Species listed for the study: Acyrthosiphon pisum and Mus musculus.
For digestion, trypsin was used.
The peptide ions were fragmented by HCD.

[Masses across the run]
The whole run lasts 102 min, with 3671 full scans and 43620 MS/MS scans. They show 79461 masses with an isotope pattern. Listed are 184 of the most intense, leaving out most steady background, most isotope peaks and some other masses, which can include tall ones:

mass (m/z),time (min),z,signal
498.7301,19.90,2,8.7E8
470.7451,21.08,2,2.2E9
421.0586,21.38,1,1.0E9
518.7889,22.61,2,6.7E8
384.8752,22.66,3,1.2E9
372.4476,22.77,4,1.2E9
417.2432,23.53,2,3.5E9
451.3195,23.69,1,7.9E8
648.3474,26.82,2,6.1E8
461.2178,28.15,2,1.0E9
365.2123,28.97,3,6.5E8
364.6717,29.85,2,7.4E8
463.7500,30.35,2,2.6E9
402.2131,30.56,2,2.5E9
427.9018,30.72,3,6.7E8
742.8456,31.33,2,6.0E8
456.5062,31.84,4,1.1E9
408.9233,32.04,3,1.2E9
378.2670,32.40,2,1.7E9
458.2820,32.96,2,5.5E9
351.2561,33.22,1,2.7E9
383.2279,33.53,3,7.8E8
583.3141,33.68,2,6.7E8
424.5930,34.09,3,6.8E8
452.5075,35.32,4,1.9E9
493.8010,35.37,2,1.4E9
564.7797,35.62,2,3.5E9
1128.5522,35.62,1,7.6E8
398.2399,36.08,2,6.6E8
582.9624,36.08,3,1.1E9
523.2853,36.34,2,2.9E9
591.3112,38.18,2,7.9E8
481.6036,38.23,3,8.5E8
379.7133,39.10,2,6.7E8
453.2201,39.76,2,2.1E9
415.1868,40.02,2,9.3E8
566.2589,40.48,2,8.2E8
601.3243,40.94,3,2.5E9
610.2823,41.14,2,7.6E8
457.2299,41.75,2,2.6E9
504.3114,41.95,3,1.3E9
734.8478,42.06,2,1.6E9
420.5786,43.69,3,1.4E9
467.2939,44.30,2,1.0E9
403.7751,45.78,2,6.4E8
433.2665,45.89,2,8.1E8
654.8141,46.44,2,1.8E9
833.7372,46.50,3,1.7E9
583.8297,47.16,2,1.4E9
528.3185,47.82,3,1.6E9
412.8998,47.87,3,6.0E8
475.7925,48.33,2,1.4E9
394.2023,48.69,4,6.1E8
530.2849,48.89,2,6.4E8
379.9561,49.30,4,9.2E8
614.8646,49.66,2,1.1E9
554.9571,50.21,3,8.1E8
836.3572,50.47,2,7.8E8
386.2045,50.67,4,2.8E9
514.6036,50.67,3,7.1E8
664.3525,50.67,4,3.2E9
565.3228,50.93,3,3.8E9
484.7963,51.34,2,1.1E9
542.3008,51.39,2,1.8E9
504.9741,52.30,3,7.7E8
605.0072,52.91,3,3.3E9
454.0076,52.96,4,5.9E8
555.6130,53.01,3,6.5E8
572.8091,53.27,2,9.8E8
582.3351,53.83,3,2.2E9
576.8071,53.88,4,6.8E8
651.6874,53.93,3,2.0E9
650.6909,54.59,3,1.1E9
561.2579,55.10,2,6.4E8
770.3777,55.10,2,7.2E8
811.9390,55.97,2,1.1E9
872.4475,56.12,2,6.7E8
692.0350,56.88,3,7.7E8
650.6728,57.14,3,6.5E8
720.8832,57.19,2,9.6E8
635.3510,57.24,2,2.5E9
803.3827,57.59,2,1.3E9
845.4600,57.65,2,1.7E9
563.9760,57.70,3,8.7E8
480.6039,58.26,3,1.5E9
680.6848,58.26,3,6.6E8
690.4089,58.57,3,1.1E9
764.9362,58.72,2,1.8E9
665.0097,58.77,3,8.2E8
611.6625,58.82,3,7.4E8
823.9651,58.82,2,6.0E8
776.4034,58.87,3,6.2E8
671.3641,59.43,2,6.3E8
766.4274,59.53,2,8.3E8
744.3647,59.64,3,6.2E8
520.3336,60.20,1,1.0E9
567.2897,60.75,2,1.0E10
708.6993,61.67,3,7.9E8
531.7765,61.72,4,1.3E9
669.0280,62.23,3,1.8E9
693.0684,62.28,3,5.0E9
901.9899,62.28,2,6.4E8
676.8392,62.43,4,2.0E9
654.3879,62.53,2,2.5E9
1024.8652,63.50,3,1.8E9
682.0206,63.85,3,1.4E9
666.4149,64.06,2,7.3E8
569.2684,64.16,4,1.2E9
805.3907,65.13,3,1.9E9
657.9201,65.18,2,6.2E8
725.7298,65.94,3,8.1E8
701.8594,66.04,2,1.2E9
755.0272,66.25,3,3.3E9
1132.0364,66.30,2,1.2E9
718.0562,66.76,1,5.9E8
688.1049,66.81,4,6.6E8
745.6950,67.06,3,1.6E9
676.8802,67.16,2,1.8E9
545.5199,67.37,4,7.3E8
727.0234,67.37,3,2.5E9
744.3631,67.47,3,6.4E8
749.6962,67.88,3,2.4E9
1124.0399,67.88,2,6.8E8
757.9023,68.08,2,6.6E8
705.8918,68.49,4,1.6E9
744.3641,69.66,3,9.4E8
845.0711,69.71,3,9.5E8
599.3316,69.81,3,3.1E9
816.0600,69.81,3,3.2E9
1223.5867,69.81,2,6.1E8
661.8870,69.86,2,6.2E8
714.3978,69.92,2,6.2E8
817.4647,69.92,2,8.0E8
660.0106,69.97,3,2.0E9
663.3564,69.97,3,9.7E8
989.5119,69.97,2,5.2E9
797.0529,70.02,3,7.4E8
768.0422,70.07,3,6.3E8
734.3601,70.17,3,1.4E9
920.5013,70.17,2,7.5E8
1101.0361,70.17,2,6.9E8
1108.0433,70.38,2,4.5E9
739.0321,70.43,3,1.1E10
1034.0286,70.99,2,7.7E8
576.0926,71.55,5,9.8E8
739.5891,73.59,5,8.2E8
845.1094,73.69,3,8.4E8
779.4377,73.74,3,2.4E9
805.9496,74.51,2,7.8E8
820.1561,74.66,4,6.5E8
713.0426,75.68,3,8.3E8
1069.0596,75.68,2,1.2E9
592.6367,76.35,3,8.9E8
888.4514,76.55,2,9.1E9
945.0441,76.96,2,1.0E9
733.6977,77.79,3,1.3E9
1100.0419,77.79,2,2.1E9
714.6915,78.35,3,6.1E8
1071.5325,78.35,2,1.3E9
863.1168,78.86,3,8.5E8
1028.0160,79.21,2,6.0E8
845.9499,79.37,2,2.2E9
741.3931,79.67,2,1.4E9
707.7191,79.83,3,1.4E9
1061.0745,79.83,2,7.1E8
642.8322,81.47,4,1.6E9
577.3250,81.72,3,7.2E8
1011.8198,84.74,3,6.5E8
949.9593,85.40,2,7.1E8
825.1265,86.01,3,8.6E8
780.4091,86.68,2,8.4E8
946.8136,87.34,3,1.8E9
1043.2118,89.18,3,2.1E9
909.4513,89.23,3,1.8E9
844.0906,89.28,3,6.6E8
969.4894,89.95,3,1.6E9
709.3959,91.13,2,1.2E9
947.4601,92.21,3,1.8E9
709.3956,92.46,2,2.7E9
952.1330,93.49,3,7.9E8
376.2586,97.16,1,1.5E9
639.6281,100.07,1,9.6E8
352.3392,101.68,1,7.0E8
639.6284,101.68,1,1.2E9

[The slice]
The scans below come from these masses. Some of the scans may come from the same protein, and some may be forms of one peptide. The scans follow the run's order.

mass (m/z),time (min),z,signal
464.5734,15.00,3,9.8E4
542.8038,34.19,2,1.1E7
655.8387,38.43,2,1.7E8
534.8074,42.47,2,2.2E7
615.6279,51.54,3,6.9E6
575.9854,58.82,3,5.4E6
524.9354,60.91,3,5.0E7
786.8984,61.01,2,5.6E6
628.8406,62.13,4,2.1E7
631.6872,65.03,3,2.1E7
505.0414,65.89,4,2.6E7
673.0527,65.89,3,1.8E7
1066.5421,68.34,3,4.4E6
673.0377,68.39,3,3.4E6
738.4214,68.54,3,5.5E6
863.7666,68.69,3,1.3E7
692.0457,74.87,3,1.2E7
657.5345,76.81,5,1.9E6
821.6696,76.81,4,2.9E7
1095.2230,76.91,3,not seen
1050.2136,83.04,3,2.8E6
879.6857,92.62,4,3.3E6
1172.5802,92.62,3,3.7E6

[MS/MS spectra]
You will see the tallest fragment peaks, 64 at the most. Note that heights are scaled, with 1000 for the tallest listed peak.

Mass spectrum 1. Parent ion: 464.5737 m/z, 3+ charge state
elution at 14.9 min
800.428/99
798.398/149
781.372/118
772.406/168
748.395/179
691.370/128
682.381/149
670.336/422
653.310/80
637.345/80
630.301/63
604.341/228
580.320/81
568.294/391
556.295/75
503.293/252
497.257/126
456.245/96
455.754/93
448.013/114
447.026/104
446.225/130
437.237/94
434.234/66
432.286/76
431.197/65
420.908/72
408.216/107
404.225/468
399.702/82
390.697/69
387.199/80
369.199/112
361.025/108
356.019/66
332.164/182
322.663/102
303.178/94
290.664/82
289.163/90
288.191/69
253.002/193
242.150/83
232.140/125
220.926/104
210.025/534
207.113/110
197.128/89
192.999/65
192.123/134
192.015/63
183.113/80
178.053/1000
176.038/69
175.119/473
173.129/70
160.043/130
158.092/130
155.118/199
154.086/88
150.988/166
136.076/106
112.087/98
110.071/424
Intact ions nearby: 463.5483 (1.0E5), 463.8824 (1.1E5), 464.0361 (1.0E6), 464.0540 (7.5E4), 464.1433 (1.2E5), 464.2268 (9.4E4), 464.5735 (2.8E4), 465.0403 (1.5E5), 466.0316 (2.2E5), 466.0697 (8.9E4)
Suggested sequence: unassigned

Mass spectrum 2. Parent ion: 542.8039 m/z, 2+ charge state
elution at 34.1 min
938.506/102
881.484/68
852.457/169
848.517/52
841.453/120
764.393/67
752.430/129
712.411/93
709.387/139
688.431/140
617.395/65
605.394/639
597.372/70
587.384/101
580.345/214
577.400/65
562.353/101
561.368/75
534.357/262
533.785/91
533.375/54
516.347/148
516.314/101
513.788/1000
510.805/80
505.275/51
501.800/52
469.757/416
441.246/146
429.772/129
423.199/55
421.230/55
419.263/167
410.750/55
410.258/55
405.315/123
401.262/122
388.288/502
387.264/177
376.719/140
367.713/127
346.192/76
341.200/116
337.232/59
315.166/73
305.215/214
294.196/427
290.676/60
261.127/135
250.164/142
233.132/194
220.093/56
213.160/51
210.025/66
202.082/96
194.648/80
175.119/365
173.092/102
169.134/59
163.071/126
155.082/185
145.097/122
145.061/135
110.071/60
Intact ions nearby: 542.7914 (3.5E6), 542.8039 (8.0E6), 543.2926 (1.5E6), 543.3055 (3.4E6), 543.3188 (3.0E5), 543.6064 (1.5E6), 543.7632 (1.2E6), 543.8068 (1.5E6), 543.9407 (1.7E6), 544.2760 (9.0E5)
Suggested sequence: ATK[+304.2071]M[+15.9949]LGSG
Conf.: 0.99
Other possibilities: -
From: Synaptosomal-associated protein 25 (Snap25, P60879)
Identified fragments: b3 605.394, whole tag 305.215, b2-H2O 155.082, b4-CH4SO 688.431, b4++ 376.719, y2-H2O 145.061, b4 752.430, b4-H2O++ 367.713, y2 163.071, a2 145.097, b2 173.092, b3-H2O 587.384, y3-H2O 202.082, prec-CH4SO++ 510.805, y4-H2O 315.166, a3 577.400, y3 220.093, y6-CH4SO 848.517

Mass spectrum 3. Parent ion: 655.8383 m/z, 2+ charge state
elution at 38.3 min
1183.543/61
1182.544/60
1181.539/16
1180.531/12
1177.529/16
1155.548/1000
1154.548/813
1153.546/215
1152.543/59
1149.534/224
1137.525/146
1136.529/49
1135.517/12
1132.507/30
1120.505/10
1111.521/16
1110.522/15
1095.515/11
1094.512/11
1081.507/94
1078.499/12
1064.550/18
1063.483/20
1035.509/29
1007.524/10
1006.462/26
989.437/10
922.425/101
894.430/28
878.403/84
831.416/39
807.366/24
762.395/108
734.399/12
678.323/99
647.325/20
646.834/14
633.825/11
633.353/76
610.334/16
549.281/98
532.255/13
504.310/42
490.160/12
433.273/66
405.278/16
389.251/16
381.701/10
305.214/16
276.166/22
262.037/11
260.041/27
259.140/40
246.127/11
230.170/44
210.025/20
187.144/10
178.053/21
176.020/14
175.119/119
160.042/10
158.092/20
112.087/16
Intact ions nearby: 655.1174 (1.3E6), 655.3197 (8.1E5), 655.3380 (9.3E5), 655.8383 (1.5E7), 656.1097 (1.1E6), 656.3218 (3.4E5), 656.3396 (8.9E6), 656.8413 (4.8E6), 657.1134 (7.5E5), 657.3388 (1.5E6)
Suggested sequence: [+304.2071]-QAEEC[+57.0215]ITR
Conf.: 0.99
Other possibilities: -
From: Glutathione S-transferase LANCL1 (Lancl1, O89112)
Identified fragments: y1 175.119, b4 762.395, b5 922.425, y5 678.323, y4 549.281, y7 878.403, b3 633.353, b1 433.273, b2 504.310, y2-NH3 259.140, b6 1035.509, a5 894.430, y6 807.366, y2 276.166, prec-NH3++ 647.325, y1-NH3 158.092, y3 389.251, imm R-NH3 112.087, a1 405.278, whole tag 305.214, prec-H2O++ 646.834, y4-NH3 532.255, internal-AEEC[+57.0215] 490.160, a4 734.399

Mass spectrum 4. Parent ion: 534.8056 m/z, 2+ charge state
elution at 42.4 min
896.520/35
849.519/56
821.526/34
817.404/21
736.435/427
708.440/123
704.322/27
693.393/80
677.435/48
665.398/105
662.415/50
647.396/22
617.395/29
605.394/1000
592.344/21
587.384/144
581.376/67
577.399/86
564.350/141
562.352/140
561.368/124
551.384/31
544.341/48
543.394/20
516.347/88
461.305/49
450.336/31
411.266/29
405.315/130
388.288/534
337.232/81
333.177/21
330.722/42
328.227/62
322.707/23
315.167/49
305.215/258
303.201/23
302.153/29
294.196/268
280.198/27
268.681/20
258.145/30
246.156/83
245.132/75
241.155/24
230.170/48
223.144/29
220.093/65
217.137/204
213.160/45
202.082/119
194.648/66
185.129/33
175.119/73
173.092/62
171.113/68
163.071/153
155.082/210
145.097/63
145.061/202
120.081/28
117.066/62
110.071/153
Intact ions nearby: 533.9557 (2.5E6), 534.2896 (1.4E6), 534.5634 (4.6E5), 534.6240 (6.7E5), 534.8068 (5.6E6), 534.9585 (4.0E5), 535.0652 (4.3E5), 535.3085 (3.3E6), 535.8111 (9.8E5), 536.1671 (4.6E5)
Relative to scan 2, this peptide measures about 16.00 Da lighter. The peaks in common include that scan's b2, b3, y2 and y3. Moved by the same mass: scan 2's b4 to 736.435.
Suggested sequence: ATK[+304.2071]MLGSG
Conf.: 0.98
Other possibilities: -
From: Synaptosomal-associated protein 25 (Snap25, P60879)
Identified fragments: b3 605.394, b4 736.435, whole tag 305.215, b2-H2O 155.082, internal-ML-CO 217.137, y2-H2O 145.061, y2 163.071, b3-H2O 587.384, internal-K[+304.2071]M 564.350, a4 708.440, y3-H2O 202.082, internal-TK[+304.2071]M 665.398, a3 577.399, internal-ML 245.132, internal-LG 171.113, y3 220.093, a2 145.097, b2 173.092, b5 849.519, y4-H2O 315.167, internal-K[+304.2071]ML 677.435, y6 896.520, a5 821.526, internal-LGS 258.145, internal-MLG 302.153, y4 333.177

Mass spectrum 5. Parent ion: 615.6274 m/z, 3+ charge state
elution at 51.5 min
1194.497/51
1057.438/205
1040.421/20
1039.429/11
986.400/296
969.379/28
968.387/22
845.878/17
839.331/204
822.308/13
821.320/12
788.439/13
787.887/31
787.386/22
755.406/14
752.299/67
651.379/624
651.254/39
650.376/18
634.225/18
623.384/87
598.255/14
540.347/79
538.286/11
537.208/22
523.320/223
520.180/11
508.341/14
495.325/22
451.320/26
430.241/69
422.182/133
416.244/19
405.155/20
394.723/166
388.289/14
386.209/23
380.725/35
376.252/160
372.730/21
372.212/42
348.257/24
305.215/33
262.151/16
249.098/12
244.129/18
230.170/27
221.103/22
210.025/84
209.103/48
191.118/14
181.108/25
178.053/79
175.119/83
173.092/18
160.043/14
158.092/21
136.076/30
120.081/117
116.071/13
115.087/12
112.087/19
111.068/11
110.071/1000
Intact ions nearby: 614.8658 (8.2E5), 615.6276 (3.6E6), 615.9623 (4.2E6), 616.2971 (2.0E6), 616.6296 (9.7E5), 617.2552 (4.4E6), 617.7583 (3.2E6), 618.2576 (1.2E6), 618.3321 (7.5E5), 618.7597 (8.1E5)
Suggested sequence: [+304.2071]-AFQHAFSTNDC[+57.0215]SR
Conf.: 0.99
Other possibilities: -
From: F-box/SPRY domain-containing protein 1 (Fbxo45, Q8K3B1)
Identified fragments: imm H 110.071, b3 651.379, y8 986.400, b2 523.320, y9 1057.438, y7 839.331, b4++ 394.723, b1 376.252, y3 422.182, imm F 120.081, a3 623.384, y1 175.119, b5++ 430.241, y6 752.299, y10 1194.497, internal-HA 209.103, y5 651.254, whole tag 305.215, y8-NH3 969.379, internal-HA-CO 181.108, a1 348.257, b4-NH3++ 386.209, a2 495.325, y8-H2O 968.387, y4 537.208, y1-NH3 158.092, y9-NH3 1040.421, y3-NH3 405.155, imm R-NH3 112.087, y5-NH3 634.225, y2 262.151, y7-NH3 822.308, b4 788.439, y7-H2O 821.320, y9-H2O 1039.429, y4-NH3 520.180, b7-H2O++ 538.286

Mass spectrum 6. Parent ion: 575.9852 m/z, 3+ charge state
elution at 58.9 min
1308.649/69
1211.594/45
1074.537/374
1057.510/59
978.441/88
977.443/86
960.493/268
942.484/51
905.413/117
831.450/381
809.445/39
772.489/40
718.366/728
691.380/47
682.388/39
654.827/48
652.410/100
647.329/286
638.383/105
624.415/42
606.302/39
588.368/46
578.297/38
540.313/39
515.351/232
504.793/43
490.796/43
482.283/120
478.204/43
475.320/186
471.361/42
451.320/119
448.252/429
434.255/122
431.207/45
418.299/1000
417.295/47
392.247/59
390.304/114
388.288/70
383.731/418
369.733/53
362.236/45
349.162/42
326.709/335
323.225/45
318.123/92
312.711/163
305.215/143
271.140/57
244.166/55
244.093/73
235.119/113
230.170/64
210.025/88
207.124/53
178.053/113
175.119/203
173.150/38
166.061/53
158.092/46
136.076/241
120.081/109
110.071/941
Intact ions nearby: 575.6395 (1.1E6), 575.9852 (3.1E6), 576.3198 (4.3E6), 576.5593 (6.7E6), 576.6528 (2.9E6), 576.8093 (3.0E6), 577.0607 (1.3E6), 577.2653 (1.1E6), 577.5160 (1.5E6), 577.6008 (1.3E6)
Suggested sequence: [+304.2071]-LPHNEIAAQIC[+57.0215]R
Conf.: 0.99
Other possibilities: -
From: V-type proton ATPase subunit B, brain isoform (Atp6v1b2, P62814) (or a close relative)
Identified fragments: b1 418.299, imm H 110.071, y6 718.366, b5++ 448.252, b4++ 383.731, y7 831.450, y9 1074.537, b3++ 326.709, y5 647.329, y8 960.493, b2 515.351, y1 175.119, whole tag 305.215, a1 390.304, internal-PH 235.119, b3 652.410, y2-NH3 318.123, internal-NE 244.093, y11 1308.649, y9-NH3 1057.510, internal-AAQ 271.140, internal-PH-CO 207.124, y8-H2O 942.484, y11++ 654.827, y1-NH3 158.092, y3-NH3 431.207, y10 1211.594, internal-PHNE 478.204, b6++ 504.793, internal-PHN 349.162, a3 624.415, b7++ 540.313, y10++ 606.302

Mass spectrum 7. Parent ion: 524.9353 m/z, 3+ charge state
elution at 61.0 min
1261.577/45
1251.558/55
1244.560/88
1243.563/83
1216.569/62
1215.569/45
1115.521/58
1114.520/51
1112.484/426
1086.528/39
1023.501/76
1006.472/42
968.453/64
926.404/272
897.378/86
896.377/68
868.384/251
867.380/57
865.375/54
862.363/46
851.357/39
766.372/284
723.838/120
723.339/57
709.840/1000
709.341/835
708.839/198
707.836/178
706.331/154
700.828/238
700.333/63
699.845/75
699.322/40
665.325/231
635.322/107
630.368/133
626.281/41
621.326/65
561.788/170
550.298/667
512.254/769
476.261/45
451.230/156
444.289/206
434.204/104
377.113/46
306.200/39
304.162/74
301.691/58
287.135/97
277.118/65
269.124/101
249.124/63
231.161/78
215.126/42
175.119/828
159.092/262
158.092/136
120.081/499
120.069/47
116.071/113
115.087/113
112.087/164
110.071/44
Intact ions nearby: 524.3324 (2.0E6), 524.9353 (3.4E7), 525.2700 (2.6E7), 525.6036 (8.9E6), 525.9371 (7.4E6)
Suggested sequence: [+304.2071]-RWC[+57.0215]TDVFER
Conf.: 0.99
Other possibilities: -
From: Heat shock 70 kDa protein 12B (Hspa12b, Q9CZJ2)
Identified fragments: y1 175.119, b5++ 512.254, y4 550.298, imm F 120.081, y8 1112.484, y6 766.372, y7 926.404, imm W 159.092, y5 665.325, b6++ 561.788, imm R-NH3 112.087, y3 451.230, y1-NH3 158.092, b2-NH3 630.368, b7++ 635.322, y3-NH3 434.204, y2-NH3 287.135, b1++ 231.161, b5 1023.501, b8++ 699.845, y2 304.162, internal-FE 277.118, internal-FE-CO 249.124, internal-C[+57.0215]TD 377.113, b5-NH3 1006.472

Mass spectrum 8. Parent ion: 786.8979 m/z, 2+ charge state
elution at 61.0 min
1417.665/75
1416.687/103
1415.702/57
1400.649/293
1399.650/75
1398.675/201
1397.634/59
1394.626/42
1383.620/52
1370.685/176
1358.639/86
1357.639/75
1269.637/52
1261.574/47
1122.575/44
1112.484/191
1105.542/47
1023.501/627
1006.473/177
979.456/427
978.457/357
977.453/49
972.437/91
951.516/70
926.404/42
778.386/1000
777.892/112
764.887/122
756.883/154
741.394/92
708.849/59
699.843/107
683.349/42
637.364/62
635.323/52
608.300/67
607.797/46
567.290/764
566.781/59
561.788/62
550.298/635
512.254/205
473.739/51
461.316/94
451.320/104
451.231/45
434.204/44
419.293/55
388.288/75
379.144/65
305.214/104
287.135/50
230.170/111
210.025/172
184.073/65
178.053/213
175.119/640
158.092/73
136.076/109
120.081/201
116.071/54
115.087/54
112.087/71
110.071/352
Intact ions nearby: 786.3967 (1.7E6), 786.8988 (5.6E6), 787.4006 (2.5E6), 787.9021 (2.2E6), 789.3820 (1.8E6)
The same neutral mass as scan 7, at another charge and at about the same time. The peaks in common include that scan's b6++, b7++, b8++, y1, y3, y4, y7 and y8.
Suggested sequence: [+304.2071]-RWC[+57.0215]TDVFER
Conf.: 0.98
Other possibilities: -
From: Heat shock 70 kDa protein 12B (Hspa12b, Q9CZJ2)
Identified fragments: prec-NH3++ 778.386, y1 175.119, y4 550.298, b5 1023.501, b5++ 512.254, b8 1398.675, imm F 120.081, y8 1112.484, b5-NH3 1006.473, a8 1370.685, prec-H2O++ 777.892, b8++ 699.843, whole tag 305.214, b1 461.316, y1-NH3 158.092, imm R-NH3 112.087, b6++ 561.788, b7++ 635.323, b7 1269.637, y2-NH3 287.135, b6-NH3 1105.542, y3 451.231, y3-NH3 434.204, b6 1122.575, y7 926.404

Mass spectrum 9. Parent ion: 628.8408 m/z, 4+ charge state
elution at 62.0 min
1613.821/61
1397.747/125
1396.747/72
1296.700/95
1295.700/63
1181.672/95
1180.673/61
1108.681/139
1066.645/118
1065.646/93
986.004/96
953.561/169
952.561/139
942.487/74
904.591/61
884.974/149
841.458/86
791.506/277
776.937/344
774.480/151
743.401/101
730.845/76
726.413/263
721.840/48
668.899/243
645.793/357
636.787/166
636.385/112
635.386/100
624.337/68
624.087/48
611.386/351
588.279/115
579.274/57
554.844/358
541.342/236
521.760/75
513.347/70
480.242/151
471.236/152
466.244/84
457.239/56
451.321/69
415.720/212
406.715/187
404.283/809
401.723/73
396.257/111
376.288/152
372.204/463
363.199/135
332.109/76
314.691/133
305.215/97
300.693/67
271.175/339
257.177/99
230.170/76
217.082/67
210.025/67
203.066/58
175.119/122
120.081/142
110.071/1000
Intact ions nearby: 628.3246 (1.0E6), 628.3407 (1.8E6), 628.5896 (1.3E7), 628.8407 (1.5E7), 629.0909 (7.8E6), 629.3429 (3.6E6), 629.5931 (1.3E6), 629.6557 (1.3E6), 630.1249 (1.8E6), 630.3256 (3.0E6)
Suggested sequence: [+304.2071]-VHSDSETDDIGFIPSK[+304.2071]R via the M+1 peak
Conf.: 0.99
Other possibilities: -
From: Disks large homolog 4 (Dlg4, Q62108)
Identified fragments: imm H 110.071, b1 404.283, b4++ 372.204, y7++ 554.844, b9++ 645.793, y8++ 611.386, y11++ 776.937, b2++ 271.175, y4 791.506, y10++ 726.413, y9++ 668.899, b2 541.342, b5++ 415.720, b5-H2O++ 406.715, b9-H2O++ 636.787, a1 376.288, b6-H2O++ 471.236, b6++ 480.242, y4-NH3 774.480, y13++ 884.974, imm F 120.081, y7 1108.681, b4-H2O++ 363.199, b3++ 314.691, y1 175.119, b8++ 588.279, y4++ 396.257, b4 743.401, whole tag 305.215, y15++ 986.004, y12++ 841.458, internal-DSE 332.109, b11++ 730.845, b7-H2O++ 521.760, y14++ 942.487, a2 513.347, prec-NH3++++ 624.337, internal-SE 217.082, y5 904.591, internal-SD 203.066, b8-H2O++ 579.274, b11-H2O++ 721.840, prec-H2O++++ 624.087

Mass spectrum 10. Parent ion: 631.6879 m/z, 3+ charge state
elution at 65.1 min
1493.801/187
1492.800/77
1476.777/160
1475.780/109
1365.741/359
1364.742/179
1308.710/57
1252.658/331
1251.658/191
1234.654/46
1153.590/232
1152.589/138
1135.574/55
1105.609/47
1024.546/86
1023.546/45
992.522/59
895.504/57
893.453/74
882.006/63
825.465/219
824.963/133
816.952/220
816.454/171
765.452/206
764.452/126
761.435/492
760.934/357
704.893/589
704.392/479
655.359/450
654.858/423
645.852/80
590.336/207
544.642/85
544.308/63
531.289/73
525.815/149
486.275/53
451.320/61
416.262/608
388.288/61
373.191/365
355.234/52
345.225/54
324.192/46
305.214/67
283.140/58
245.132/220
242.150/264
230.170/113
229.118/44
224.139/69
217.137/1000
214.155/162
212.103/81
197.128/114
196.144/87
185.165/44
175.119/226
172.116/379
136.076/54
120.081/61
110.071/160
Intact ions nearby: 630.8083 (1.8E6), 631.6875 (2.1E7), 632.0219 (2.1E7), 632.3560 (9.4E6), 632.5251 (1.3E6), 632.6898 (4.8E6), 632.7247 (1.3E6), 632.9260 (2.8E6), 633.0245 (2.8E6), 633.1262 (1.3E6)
Suggested sequence: MLQLVEESK[+304.2071]DAGIR
Conf.: 0.99
Other possibilities: -
From: Synaptosomal-associated protein 25 (Snap25, P60879)
Identified fragments: a2 217.137, y4 416.262, y10++ M+1 704.893, y11++ M+1 761.435, y10++ 704.392, y9++ M+1 655.359, y9++ 654.858, b3 373.191, y11++ 760.934, internal-LQ 242.150, y1 175.119, b2 245.132, y12-NH3++ M+1 816.952, y12++ M+1 825.465, y8++ 590.336, y12-NH3++ 816.454, internal-LQ-CO 214.155, y7++ 525.815, y12++ 824.963, y9-H2O++ 645.852, y5 531.289, whole tag 305.214, y9 1308.710, y3 345.225, b4 486.275, internal-LQL 355.234, internal-VE 229.118

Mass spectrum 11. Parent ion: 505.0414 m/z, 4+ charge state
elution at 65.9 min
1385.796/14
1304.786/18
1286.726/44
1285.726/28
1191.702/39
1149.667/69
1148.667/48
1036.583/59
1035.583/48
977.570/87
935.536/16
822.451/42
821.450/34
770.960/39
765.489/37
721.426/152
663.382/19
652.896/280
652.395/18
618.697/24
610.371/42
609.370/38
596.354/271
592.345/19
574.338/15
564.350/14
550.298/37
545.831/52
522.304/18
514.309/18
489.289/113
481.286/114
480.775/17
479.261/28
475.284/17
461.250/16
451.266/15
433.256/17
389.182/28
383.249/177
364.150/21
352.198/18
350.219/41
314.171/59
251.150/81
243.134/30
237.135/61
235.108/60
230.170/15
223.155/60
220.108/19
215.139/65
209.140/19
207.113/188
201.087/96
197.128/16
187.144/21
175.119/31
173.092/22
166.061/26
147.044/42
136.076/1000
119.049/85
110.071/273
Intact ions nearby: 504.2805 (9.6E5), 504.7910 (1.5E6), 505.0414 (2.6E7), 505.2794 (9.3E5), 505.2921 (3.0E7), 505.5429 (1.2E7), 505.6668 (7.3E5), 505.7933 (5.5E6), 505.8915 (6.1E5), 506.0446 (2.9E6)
Suggested sequence: YAEIVHLTLPDGTK[+304.2071]R
Conf.: 0.99
Other possibilities: -
From: V-type proton ATPase subunit B, brain isoform (Atp6v1b2, P62814)
Identified fragments: imm Y 136.076, y9++ 652.896, imm H 110.071, y8++ 596.354, a2 207.113, y4++ 383.249, y10++ 721.426, y10+++ 481.286, y6++ 489.289, internal-AE 201.087, y6 977.570, internal-HL 251.150, internal-LT 215.139, internal-VH 237.135, b2 235.108, internal-HL-CO 223.155, internal-AEI 314.171, y7++ 545.831, internal-IVH 350.219, y8 1191.702, y11++ 770.960, y4 765.489, y1 175.119, internal-EI 243.134, internal-EIVH 479.261, y14+++ 618.697, internal-AE-CO 173.092, internal-LT-CO 187.144, b3 364.150, internal-VH-CO 209.140, internal-HLT 352.198, y9 1304.786, y11+++ 514.309, y6-NH3++ 480.775, internal-LT-H2O 197.128, internal-VHLT 451.266

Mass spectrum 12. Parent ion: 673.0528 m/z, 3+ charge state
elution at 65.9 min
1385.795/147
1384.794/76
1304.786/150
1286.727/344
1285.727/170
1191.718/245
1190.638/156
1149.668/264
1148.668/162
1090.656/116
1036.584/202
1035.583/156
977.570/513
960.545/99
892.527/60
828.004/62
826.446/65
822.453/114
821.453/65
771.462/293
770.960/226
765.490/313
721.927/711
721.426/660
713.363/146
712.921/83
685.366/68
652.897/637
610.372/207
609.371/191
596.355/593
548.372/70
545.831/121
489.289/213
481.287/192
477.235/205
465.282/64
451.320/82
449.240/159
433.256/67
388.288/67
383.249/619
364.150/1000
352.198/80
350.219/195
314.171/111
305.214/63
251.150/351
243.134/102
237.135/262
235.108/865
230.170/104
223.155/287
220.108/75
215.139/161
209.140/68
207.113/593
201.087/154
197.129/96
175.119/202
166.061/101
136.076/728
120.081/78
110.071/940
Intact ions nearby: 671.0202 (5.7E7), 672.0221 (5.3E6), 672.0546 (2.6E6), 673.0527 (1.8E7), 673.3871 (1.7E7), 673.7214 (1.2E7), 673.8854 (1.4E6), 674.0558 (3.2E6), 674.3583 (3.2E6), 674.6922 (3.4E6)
Same neutral mass as scan 11, at another charge and at about the same time. Recurring here: scan 11's y6, y6++, y7++, y8++, y9, y9++, y10++ and y11++.
Suggested sequence: YAEIVHLTLPDGTK[+304.2071]R
Conf.: 0.99
Other possibilities: -
From: V-type proton ATPase subunit B, brain isoform (Atp6v1b2, P62814)
Identified fragments: b3 364.150, imm H 110.071, b2 235.108, imm Y 136.076, y10++ M+1 721.927, y10++ 721.426, y9++ 652.897, y4++ 383.249, y8++ 596.355, a2 207.113, y6 977.570, internal-HL 251.150, y4 765.490, y11++ M+1 771.462, internal-HL-CO 223.155, internal-VH 237.135, y11++ 770.960, y6++ 489.289, b4 477.235, y1 175.119, internal-IVH 350.219, internal-LT 215.139, a4 449.240, internal-AE 201.087, y9 1304.786, b6 713.363, y7++ 545.831, y7 1090.656, internal-AEI 314.171, internal-EI 243.134, y6-NH3 960.545, internal-LT-H2O 197.129, internal-HLT 352.198, internal-VH-CO 209.140, a6 685.366, b7 826.446, internal-HLTL 465.282, whole tag 305.214

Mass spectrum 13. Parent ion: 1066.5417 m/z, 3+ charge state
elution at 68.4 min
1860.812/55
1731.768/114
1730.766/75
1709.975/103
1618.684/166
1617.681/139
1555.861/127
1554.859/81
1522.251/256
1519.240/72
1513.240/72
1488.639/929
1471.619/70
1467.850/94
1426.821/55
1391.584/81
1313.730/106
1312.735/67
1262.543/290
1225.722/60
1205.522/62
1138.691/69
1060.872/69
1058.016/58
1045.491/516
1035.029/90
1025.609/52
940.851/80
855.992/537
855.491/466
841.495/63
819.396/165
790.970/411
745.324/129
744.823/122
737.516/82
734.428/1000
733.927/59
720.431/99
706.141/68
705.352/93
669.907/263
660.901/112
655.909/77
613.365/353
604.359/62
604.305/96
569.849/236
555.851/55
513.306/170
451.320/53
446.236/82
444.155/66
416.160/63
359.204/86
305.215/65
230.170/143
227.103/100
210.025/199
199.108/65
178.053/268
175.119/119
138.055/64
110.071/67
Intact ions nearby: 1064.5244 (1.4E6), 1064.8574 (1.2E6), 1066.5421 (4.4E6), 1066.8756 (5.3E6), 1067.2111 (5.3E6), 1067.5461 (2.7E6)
Suggested sequence: [+304.2071]-K[+304.2071]C[+57.0215]GALSLELEPEGC[+57.0215]PENTGTSPSR
Conf.: 0.99
Other possibilities: -
From: Heat shock 70 kDa protein 12B (Hspa12b, Q9CZJ2)
Identified fragments: b8++ 734.428, y14 1488.639, b10++ M+1 855.992, y10 1045.491, b10++ 855.491, b9++ 790.970, b6++ 613.365, y12 1262.543, b7++ 669.907, b5++ 569.849, b4++ 513.306, y15 M+1 1618.684, y8 819.396, y15 1617.681, y14++ M+1 745.324, y14++ 744.823, y1 175.119, y16 M+1 1731.768, b7-H2O++ 660.901, b10 1709.975, internal-EP 227.103, y6 604.305, b8 1467.850, y7 705.352, y3 359.204, y4 446.236, b1 737.516, y13 1391.584, y16 1730.766, y14-NH3 1471.619, prec-NH3+++ 1060.872, b5 1138.691, internal-PEGC[+57.0215] 444.155, whole tag 305.215, internal-EP-CO 199.108, b6-H2O++ 604.359, y11 1205.522, b6 1225.722, b4 1025.609

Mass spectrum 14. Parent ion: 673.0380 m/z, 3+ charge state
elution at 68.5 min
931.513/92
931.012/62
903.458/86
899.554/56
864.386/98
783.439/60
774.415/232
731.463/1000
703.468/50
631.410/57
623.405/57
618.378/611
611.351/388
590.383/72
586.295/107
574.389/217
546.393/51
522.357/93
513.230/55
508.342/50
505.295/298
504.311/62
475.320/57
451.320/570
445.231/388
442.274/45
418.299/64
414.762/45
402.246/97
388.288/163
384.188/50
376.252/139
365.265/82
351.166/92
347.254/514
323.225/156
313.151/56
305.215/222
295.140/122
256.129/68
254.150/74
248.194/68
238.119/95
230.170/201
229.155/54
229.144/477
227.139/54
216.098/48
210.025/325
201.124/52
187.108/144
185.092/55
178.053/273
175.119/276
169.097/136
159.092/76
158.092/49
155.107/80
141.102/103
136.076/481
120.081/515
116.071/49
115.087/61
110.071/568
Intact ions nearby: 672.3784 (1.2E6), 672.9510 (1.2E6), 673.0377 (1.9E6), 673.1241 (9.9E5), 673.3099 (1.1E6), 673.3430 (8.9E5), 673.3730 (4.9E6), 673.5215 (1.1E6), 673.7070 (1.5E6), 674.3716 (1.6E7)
Suggested sequence: [+304.2071]-AEILPASGAEYC[+57.0215]K[+304.2071]
Conf.: 0.99
Other possibilities: -
From: Trafficking protein particle complex subunit 10 (Trappc10, Q3TLI0)
Identified fragments: b4 731.463, b3 618.378, y1 451.320, imm Y 136.076, y2 611.351, b2 505.295, y3 774.415, whole tag 305.215, b1 376.252, y8-H2O++ 586.295, internal-PAS-H2O 238.119, y4 903.458, a3 590.383, internal-PAS 256.129, internal-PASG 313.151, b6 899.554, internal-PASGAE 513.230, internal-PASGA 384.188, a4 703.468, internal-ASG 216.098

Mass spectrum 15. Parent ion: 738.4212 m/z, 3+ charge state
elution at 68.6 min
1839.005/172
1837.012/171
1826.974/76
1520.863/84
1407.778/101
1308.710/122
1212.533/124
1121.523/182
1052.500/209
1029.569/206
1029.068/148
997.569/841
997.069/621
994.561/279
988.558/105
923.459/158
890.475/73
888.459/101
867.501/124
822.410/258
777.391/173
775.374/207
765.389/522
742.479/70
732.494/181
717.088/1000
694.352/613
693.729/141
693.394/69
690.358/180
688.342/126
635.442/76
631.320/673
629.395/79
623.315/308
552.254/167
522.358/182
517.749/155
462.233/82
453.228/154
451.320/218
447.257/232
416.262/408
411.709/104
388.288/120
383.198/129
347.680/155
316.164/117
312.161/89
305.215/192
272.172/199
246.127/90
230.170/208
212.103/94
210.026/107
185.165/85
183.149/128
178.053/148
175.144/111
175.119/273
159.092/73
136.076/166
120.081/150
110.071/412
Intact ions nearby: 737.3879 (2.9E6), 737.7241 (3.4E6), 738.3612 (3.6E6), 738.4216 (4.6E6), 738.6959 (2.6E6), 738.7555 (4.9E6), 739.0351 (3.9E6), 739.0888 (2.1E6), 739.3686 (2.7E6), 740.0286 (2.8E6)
Compared with scan 10, this peptide measures about 320.20 Da heavier. Recurring here: scan 10's y1, y4 and y9. Moved by the same mass: scan 10's b3 to 693.394.
Suggested sequence: [+304.2071]-M[+15.9949]LQLVEESK[+304.2071]DAGIR
Conf.: 0.90
Other possibilities: -
From: Synaptosomal-associated protein 25 (Snap25, P60879)
Identified fragments: prec-CH4SO+++ 717.088, y4 416.262, y1 175.119, whole tag 305.215, y9 1308.710, y10 1407.778, y11 1520.863, b3-CH4SO 629.395, b4-CH4SO 742.479, b3 693.394

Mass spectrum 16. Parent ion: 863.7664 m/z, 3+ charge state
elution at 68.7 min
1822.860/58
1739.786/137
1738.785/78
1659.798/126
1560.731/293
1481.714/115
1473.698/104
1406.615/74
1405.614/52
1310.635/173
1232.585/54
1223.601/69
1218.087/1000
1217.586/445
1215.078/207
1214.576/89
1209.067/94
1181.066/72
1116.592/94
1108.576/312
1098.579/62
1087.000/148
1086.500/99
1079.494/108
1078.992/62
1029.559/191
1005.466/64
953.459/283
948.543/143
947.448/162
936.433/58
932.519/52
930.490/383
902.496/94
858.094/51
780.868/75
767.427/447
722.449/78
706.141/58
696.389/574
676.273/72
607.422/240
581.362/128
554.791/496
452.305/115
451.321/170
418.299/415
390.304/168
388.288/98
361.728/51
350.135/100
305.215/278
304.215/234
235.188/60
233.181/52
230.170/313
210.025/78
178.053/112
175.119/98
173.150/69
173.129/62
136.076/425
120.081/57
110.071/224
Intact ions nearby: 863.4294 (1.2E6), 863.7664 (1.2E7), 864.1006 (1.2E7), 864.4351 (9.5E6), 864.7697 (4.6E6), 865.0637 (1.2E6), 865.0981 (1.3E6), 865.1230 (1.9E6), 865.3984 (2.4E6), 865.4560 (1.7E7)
Suggested sequence: [+304.2071]-LYDAYVSYSDC[+57.0215]PEDRK[+304.2071]
Conf.: 0.99
Other possibilities: -
From: Single Ig IL-1-related receptor (Sigirr, Q9JLZ8)
Identified fragments: b3 696.389, y6++ 554.791, b4 767.427, imm Y 136.076, b1 418.299, b5 930.490, y6 1108.576, y10 1560.731, whole tag 305.215, y2 607.422, y2++ 304.215, b6 1029.559, y8 1310.635, y1 451.321, a1 390.304, y13++ 947.448, y15++ M+1 1087.000, y5 948.543, b12 M+1 1739.786, b2 581.362, y11 1659.798, b10 1481.714, y9 1473.698, internal-YDA 350.135, y15++ 1086.500, b7 1116.592, a5 902.496, b12 1738.785, y3 722.449, y10++ 780.868, y7 1223.601, b7-H2O 1098.579, y12 1822.860, prec-NH3+++ 858.094, y3++ 361.728

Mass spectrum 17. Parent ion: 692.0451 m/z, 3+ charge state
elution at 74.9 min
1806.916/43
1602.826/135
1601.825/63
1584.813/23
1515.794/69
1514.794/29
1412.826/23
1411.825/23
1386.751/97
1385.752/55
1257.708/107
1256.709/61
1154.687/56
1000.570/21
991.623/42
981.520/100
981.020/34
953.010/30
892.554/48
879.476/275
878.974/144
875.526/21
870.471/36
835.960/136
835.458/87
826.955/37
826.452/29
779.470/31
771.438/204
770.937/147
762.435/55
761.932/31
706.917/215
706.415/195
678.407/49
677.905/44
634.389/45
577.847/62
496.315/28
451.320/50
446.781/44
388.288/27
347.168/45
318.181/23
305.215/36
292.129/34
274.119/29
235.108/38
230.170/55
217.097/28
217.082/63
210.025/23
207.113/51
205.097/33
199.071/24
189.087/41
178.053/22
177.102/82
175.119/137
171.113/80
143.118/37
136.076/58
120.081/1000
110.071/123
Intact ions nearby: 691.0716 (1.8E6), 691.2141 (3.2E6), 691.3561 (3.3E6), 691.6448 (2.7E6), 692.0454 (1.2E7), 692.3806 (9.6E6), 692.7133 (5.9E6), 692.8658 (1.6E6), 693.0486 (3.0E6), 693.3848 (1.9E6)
Suggested sequence: LGFSEEGSLYVLK[+304.2071]GDR
Conf.: 0.99
Other possibilities: -
From: Calsequestrin-2 (Casq2, O09161)
Identified fragments: imm F 120.081, y13++ M+1 879.476, y10++ M+1 706.917, y11++ M+1 771.438, y10++ 706.415, y11++ 770.937, y13++ 878.974, y1 175.119, y12++ M+1 835.960, y12++ 835.458, internal-GF-CO 177.102, b2 171.113, internal-SE 217.082, y7++ 577.847, imm Y 136.076, y7 1154.687, y11-H2O++ M+1 762.435, internal-FS-CO 207.113, y9++ M+1 678.407, y5 892.554, y8++ 634.389, y3 347.168, y9++ 677.905, y5++ 446.781, y6 991.623, internal-SE-CO 189.087, internal-FS 235.108, a2 143.118, y12-H2O++ M+1 826.955, whole tag 305.215, internal-GFS 292.129, y15++ 981.020, internal-GF 205.097, y11-H2O++ 761.932, y4 779.470, y12-H2O++ 826.452, internal-GFS-H2O 274.119, y6++ 496.315, internal-FS-H2O 217.097, internal-SE-H2O 199.071, y10 M+1 1412.826, b3 318.181, y10 1411.825, y5-NH3 875.526

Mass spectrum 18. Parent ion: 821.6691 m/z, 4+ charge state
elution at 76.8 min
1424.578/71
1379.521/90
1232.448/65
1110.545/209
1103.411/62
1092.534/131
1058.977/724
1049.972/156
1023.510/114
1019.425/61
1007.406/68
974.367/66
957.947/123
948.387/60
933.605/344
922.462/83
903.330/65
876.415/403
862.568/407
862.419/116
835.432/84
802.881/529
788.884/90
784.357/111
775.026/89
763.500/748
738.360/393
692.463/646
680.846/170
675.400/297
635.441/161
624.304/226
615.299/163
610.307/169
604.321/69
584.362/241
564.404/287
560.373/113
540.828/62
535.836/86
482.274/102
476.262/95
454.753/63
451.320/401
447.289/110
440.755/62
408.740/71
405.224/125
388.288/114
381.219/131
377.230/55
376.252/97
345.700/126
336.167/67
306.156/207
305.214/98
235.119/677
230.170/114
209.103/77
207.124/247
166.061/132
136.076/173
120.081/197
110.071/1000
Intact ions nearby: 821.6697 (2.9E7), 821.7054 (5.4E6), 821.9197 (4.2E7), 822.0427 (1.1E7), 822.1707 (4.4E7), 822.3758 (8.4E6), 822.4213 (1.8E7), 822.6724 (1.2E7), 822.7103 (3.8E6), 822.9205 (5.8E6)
Suggested sequence: [+304.2071]-AALDC[+57.0215]STSHLDEFYSDPHAVAGALK[+304.2071]
Conf.: 0.99
Other possibilities: -
From: Rho GTPase-activating protein 17 (Arhgap17, Q3UIA2)
Identified fragments: imm H 110.071, y5 763.500, b16++ 1058.977, internal-PH 235.119, y4 692.463, b12++ 802.881, y6 862.568, b13++ 876.415, y1 451.320, b11++ 738.360, y7 933.605, b4 675.400, y2 564.404, internal-PH-CO 207.124, y9++ 584.362, b9++ 624.304, b8 1110.545, internal-PHA 306.156, imm F 120.081, imm Y 136.076, b10++ 680.846, b9-H2O++ 615.299, y3 635.441, b16-H2O++ 1049.972, b8-H2O 1092.534, internal-PHAV 405.224, b14++ 957.947, b7 1023.510, b3 560.373, b18+++ 784.357, b2 447.289, whole tag 305.214, b1 376.252, internal-PHAVA 476.262, y8++ 535.836, b5 835.432, b6 922.462, internal-HA 209.103

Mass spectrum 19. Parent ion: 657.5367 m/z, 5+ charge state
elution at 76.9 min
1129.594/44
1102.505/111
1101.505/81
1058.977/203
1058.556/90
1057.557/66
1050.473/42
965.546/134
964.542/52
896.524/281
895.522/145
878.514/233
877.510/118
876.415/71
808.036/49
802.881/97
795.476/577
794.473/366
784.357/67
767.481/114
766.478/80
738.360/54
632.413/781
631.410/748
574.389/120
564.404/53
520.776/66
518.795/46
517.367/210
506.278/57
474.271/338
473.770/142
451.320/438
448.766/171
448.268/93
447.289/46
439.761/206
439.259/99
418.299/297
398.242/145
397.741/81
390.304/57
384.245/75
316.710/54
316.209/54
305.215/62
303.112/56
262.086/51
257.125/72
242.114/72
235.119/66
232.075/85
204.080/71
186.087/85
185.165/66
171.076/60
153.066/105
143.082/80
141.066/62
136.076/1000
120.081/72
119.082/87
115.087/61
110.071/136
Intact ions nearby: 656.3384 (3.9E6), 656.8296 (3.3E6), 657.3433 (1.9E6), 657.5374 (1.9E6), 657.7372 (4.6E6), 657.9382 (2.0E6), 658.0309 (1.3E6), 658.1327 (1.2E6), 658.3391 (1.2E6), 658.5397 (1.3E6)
Same neutral mass as scan 18, in a different charge state and at about the same time. The peaks in common include scan 18's b2, b11++, b12++, b13++, b16++, b18+++, y1 and y2.
Suggested sequence: [+304.2071]-AALDC[+57.0215]STSHLDEFYSDPHAVAGALK[+304.2071]
Conf.: 0.90
Other possibilities: -
From: Rho GTPase-activating protein 17 (Arhgap17, Q3UIA2)
Identified fragments: imm Y 136.076, y1 451.320, b16++ 1058.977, imm H 110.071, b12++ 802.881, imm F 120.081, b13++ 876.415, b18+++ 784.357, whole tag 305.215, b11++ 738.360, y2 564.404, b19+++ 808.036, b2 447.289

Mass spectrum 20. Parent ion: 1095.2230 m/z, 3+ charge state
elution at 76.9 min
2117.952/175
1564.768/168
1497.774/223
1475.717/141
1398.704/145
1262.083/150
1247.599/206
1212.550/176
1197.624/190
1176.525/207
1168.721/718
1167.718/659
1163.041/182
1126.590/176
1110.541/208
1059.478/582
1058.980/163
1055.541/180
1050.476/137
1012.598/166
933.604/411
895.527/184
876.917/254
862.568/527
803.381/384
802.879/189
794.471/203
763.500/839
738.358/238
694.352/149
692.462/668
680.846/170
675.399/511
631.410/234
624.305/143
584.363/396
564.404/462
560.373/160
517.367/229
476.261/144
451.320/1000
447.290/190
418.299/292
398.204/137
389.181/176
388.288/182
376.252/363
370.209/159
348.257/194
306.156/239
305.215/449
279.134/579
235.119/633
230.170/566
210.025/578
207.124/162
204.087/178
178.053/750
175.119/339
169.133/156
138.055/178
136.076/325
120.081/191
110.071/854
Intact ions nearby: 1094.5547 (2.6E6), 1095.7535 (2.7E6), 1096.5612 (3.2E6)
The same neutral mass as scan 19, in a different charge state and at about the same time. The peaks in common include that scan's b2, b11++, b12++, b16++, y1 and y2.
Suggested sequence: [+304.2071]-AALDC[+57.0215]STSHLDEFYSDPHAVAGALK[+304.2071]
Conf.: 0.99
Other possibilities: -
From: Rho GTPase-activating protein 17 (Arhgap17, Q3UIA2)
Identified fragments: y1 451.320, imm H 110.071, y5 763.500, y9 M+1 1168.721, y4 692.462, y9 1167.718, internal-PH 235.119, y6 862.568, b4 675.399, y2 564.404, whole tag 305.215, y7 933.604, y9++ 584.363, b1 376.252, imm Y 136.076, internal-PHA 306.156, b11++ 738.358, b8 1110.541, b9 1247.599, a1 348.257, imm F 120.081, b2 447.290, b12++ 802.879, b10++ 680.846, b16++ 1058.980, internal-PH-CO 207.124, b3 560.373, internal-PHAVA 476.261, b9++ 624.305, b11 1475.717

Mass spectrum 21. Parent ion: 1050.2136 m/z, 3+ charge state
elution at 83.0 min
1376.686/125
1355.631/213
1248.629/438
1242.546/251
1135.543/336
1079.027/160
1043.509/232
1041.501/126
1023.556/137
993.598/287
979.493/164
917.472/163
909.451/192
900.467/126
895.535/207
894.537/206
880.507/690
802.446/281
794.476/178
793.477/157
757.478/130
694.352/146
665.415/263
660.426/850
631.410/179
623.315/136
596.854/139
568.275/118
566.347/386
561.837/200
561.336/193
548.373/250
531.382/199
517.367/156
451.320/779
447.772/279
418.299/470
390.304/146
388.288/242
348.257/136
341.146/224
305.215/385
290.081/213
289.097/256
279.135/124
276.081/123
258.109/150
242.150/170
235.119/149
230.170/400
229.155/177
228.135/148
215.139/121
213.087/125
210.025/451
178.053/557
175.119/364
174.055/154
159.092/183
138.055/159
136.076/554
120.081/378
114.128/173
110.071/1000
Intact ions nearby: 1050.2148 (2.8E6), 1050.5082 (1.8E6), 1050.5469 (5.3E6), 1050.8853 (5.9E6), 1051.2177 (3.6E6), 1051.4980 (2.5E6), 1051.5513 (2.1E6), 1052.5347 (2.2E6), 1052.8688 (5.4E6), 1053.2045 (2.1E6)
Suggested sequence: [+304.2071]-LIEPHVQASNSC[+57.0215]WEEAISQVDK[+304.2071]
Conf.: 0.99
Other possibilities: -
From: Vezatin (Vezt, Q3ZK22)
Identified fragments: imm H 110.071, b3 660.426, y1 451.320, y5 880.507, b1 418.299, y2 566.347, whole tag 305.215, b6 993.598, b5++ 447.772, y3 665.415, b5 M+1 895.535, b5 894.537, b7++ M+1 561.837, b2 531.382, b7++ 561.336, imm W 159.092, y4 793.477, a1 390.304, b8++ 596.854, b4 757.478

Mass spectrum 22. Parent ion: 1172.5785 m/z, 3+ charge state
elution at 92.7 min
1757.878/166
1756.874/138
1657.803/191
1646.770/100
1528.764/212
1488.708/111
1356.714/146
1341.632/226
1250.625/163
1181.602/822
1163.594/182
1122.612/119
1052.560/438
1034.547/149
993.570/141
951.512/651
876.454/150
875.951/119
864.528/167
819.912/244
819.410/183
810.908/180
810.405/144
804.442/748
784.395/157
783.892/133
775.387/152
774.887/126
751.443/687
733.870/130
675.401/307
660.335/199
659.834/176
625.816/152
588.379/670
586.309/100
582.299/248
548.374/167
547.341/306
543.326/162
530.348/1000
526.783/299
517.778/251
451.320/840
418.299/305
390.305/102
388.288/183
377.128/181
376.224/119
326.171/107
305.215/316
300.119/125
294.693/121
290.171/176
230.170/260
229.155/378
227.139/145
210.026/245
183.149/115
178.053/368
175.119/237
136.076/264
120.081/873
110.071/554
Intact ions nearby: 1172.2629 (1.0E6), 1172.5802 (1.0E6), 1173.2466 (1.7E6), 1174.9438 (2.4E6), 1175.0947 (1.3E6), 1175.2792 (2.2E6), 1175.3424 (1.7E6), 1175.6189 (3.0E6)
Suggested sequence: [+304.2071]-LEQEFTEC[+57.0215]FSAIVEGDSFEEIYHK[+304.2071]
Conf.: 0.99
Other possibilities: -
From: Disks large homolog 4 (Dlg4, Q62108)
Identified fragments: imm F 120.081, y1 451.320, b7 1181.602, b4 804.442, y3 751.443, y2 588.379, b5 951.512, imm H 110.071, b6 1052.560, whole tag 305.215, b3 675.401, b2 547.341, b1 418.299, imm Y 136.076, b8 1341.632, y10 1528.764, y11 1657.803, b7-H2O 1163.594, y4 864.528, y12 M+1 1757.878, b6-H2O 1034.547, y8 1356.714, y5 993.570, y12 1756.874, y2++ 294.693, y6 1122.612, y3++ 376.224, b9 1488.708, a1 390.305, b11 1646.770

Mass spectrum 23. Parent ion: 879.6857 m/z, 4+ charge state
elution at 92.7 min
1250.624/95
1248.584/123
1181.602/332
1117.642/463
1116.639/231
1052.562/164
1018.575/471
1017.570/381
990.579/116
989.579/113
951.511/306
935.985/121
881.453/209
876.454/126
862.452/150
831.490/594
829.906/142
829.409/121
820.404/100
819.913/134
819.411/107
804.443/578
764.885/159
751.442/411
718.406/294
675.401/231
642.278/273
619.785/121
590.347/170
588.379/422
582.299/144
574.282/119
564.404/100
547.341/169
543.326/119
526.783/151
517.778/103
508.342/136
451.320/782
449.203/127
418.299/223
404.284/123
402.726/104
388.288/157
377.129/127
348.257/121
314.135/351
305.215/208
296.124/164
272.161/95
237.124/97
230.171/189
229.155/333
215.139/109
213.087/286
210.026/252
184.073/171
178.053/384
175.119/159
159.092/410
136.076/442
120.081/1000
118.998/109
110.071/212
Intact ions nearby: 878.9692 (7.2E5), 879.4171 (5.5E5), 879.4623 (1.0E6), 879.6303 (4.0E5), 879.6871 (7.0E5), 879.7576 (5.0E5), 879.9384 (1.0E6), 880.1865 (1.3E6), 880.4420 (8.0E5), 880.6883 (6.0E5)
The same neutral mass as scan 22, at another charge and at about the same time. Recurring here: that scan's b3, b4, b5, b6, b7, y1, y2 and y3.
Suggested sequence: [+304.2071]-LEQEFTEC[+57.0215]FSAIVEGDSFEEIYHK[+304.2071]
Conf.: 0.99
Other possibilities: -
From: Disks large homolog 4 (Dlg4, Q62108)
Identified fragments: imm F 120.081, y1 451.320, b4 804.443, imm Y 136.076, y2 588.379, y3 751.442, b7 1181.602, b5 951.511, b3 675.401, b1 418.299, imm H 110.071, whole tag 305.215, b2 547.341, b6 1052.562, y10++ 764.885, y11++ M+1 829.906, y11++ 829.409, y11-H2O++ 820.404, internal-SAI 272.161

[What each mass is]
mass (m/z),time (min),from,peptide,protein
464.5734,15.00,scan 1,unlabelled,-
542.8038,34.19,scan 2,ATK[+304.2071]M[+15.9949]LGSG,Snap25
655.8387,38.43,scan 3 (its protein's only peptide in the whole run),[+304.2071]-QAEEC[+57.0215]ITR,Lancl1 (rests on one peptide)
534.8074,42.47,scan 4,ATK[+304.2071]MLGSG,Snap25
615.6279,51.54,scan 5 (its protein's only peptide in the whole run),[+304.2071]-AFQHAFSTNDC[+57.0215]SR,Fbxo45 (rests on one peptide)
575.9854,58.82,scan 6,[+304.2071]-LPHNEIAAQIC[+57.0215]R,Atp6v1b2 (or a close relative)
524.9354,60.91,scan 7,[+304.2071]-RWC[+57.0215]TDVFER,Hspa12b
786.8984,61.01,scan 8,[+304.2071]-RWC[+57.0215]TDVFER,Hspa12b
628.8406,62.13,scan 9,[+304.2071]-VHSDSETDDIGFIPSK[+304.2071]R via the M+1 peak,Dlg4
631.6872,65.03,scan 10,MLQLVEESK[+304.2071]DAGIR,Snap25
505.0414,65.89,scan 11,YAEIVHLTLPDGTK[+304.2071]R,Atp6v1b2
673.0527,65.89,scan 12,YAEIVHLTLPDGTK[+304.2071]R,Atp6v1b2
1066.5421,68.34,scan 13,[+304.2071]-K[+304.2071]C[+57.0215]GALSLELEPEGC[+57.0215]PENTGTSPSR,Hspa12b
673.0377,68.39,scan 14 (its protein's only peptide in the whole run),[+304.2071]-AEILPASGAEYC[+57.0215]K[+304.2071],Trappc10 (rests on one peptide)
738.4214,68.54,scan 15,[+304.2071]-M[+15.9949]LQLVEESK[+304.2071]DAGIR,Snap25
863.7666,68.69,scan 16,[+304.2071]-LYDAYVSYSDC[+57.0215]PEDRK[+304.2071],Sigirr
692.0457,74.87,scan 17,LGFSEEGSLYVLK[+304.2071]GDR,Casq2
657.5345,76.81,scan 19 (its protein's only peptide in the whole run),[+304.2071]-AALDC[+57.0215]STSHLDEFYSDPHAVAGALK[+304.2071],Arhgap17 (rests on one peptide)
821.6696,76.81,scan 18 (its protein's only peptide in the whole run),[+304.2071]-AALDC[+57.0215]STSHLDEFYSDPHAVAGALK[+304.2071],Arhgap17 (rests on one peptide)
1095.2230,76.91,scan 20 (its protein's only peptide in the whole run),[+304.2071]-AALDC[+57.0215]STSHLDEFYSDPHAVAGALK[+304.2071],Arhgap17 (rests on one peptide)
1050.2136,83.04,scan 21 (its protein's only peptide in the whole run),[+304.2071]-LIEPHVQASNSC[+57.0215]WEEAISQVDK[+304.2071],Vezt (rests on one peptide)
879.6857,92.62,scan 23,[+304.2071]-LEQEFTEC[+57.0215]FSAIVEGDSFEEIYHK[+304.2071],Dlg4
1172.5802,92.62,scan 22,[+304.2071]-LEQEFTEC[+57.0215]FSAIVEGDSFEEIYHK[+304.2071],Dlg4

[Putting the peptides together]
- Scans 2, 4, 10 and 15: 2 peptides of Synaptosomal-associated protein 25 (Snap25, P60879). These scans cover residues 32-45 and 199-206 of its 206 residues.
- Scans 6, 11 and 12: 2 peptides of V-type proton ATPase subunit B, brain isoform (Atp6v1b2, P62814). These scans cover residues 68-82 and 197-208 of its 511 residues. 1 of the peptides could also come from a close relative.
- Scans 7, 8 and 13: 2 peptides of Heat shock 70 kDa protein 12B (Hspa12b, Q9CZJ2). These scans cover residues 568-576 and 626-649 of its 685 residues.
- Scans 9, 22 and 23: 2 peptides of Disks large homolog 4 (Dlg4, Q62108). These scans cover residues 476-492 and 680-703 of its 724 residues.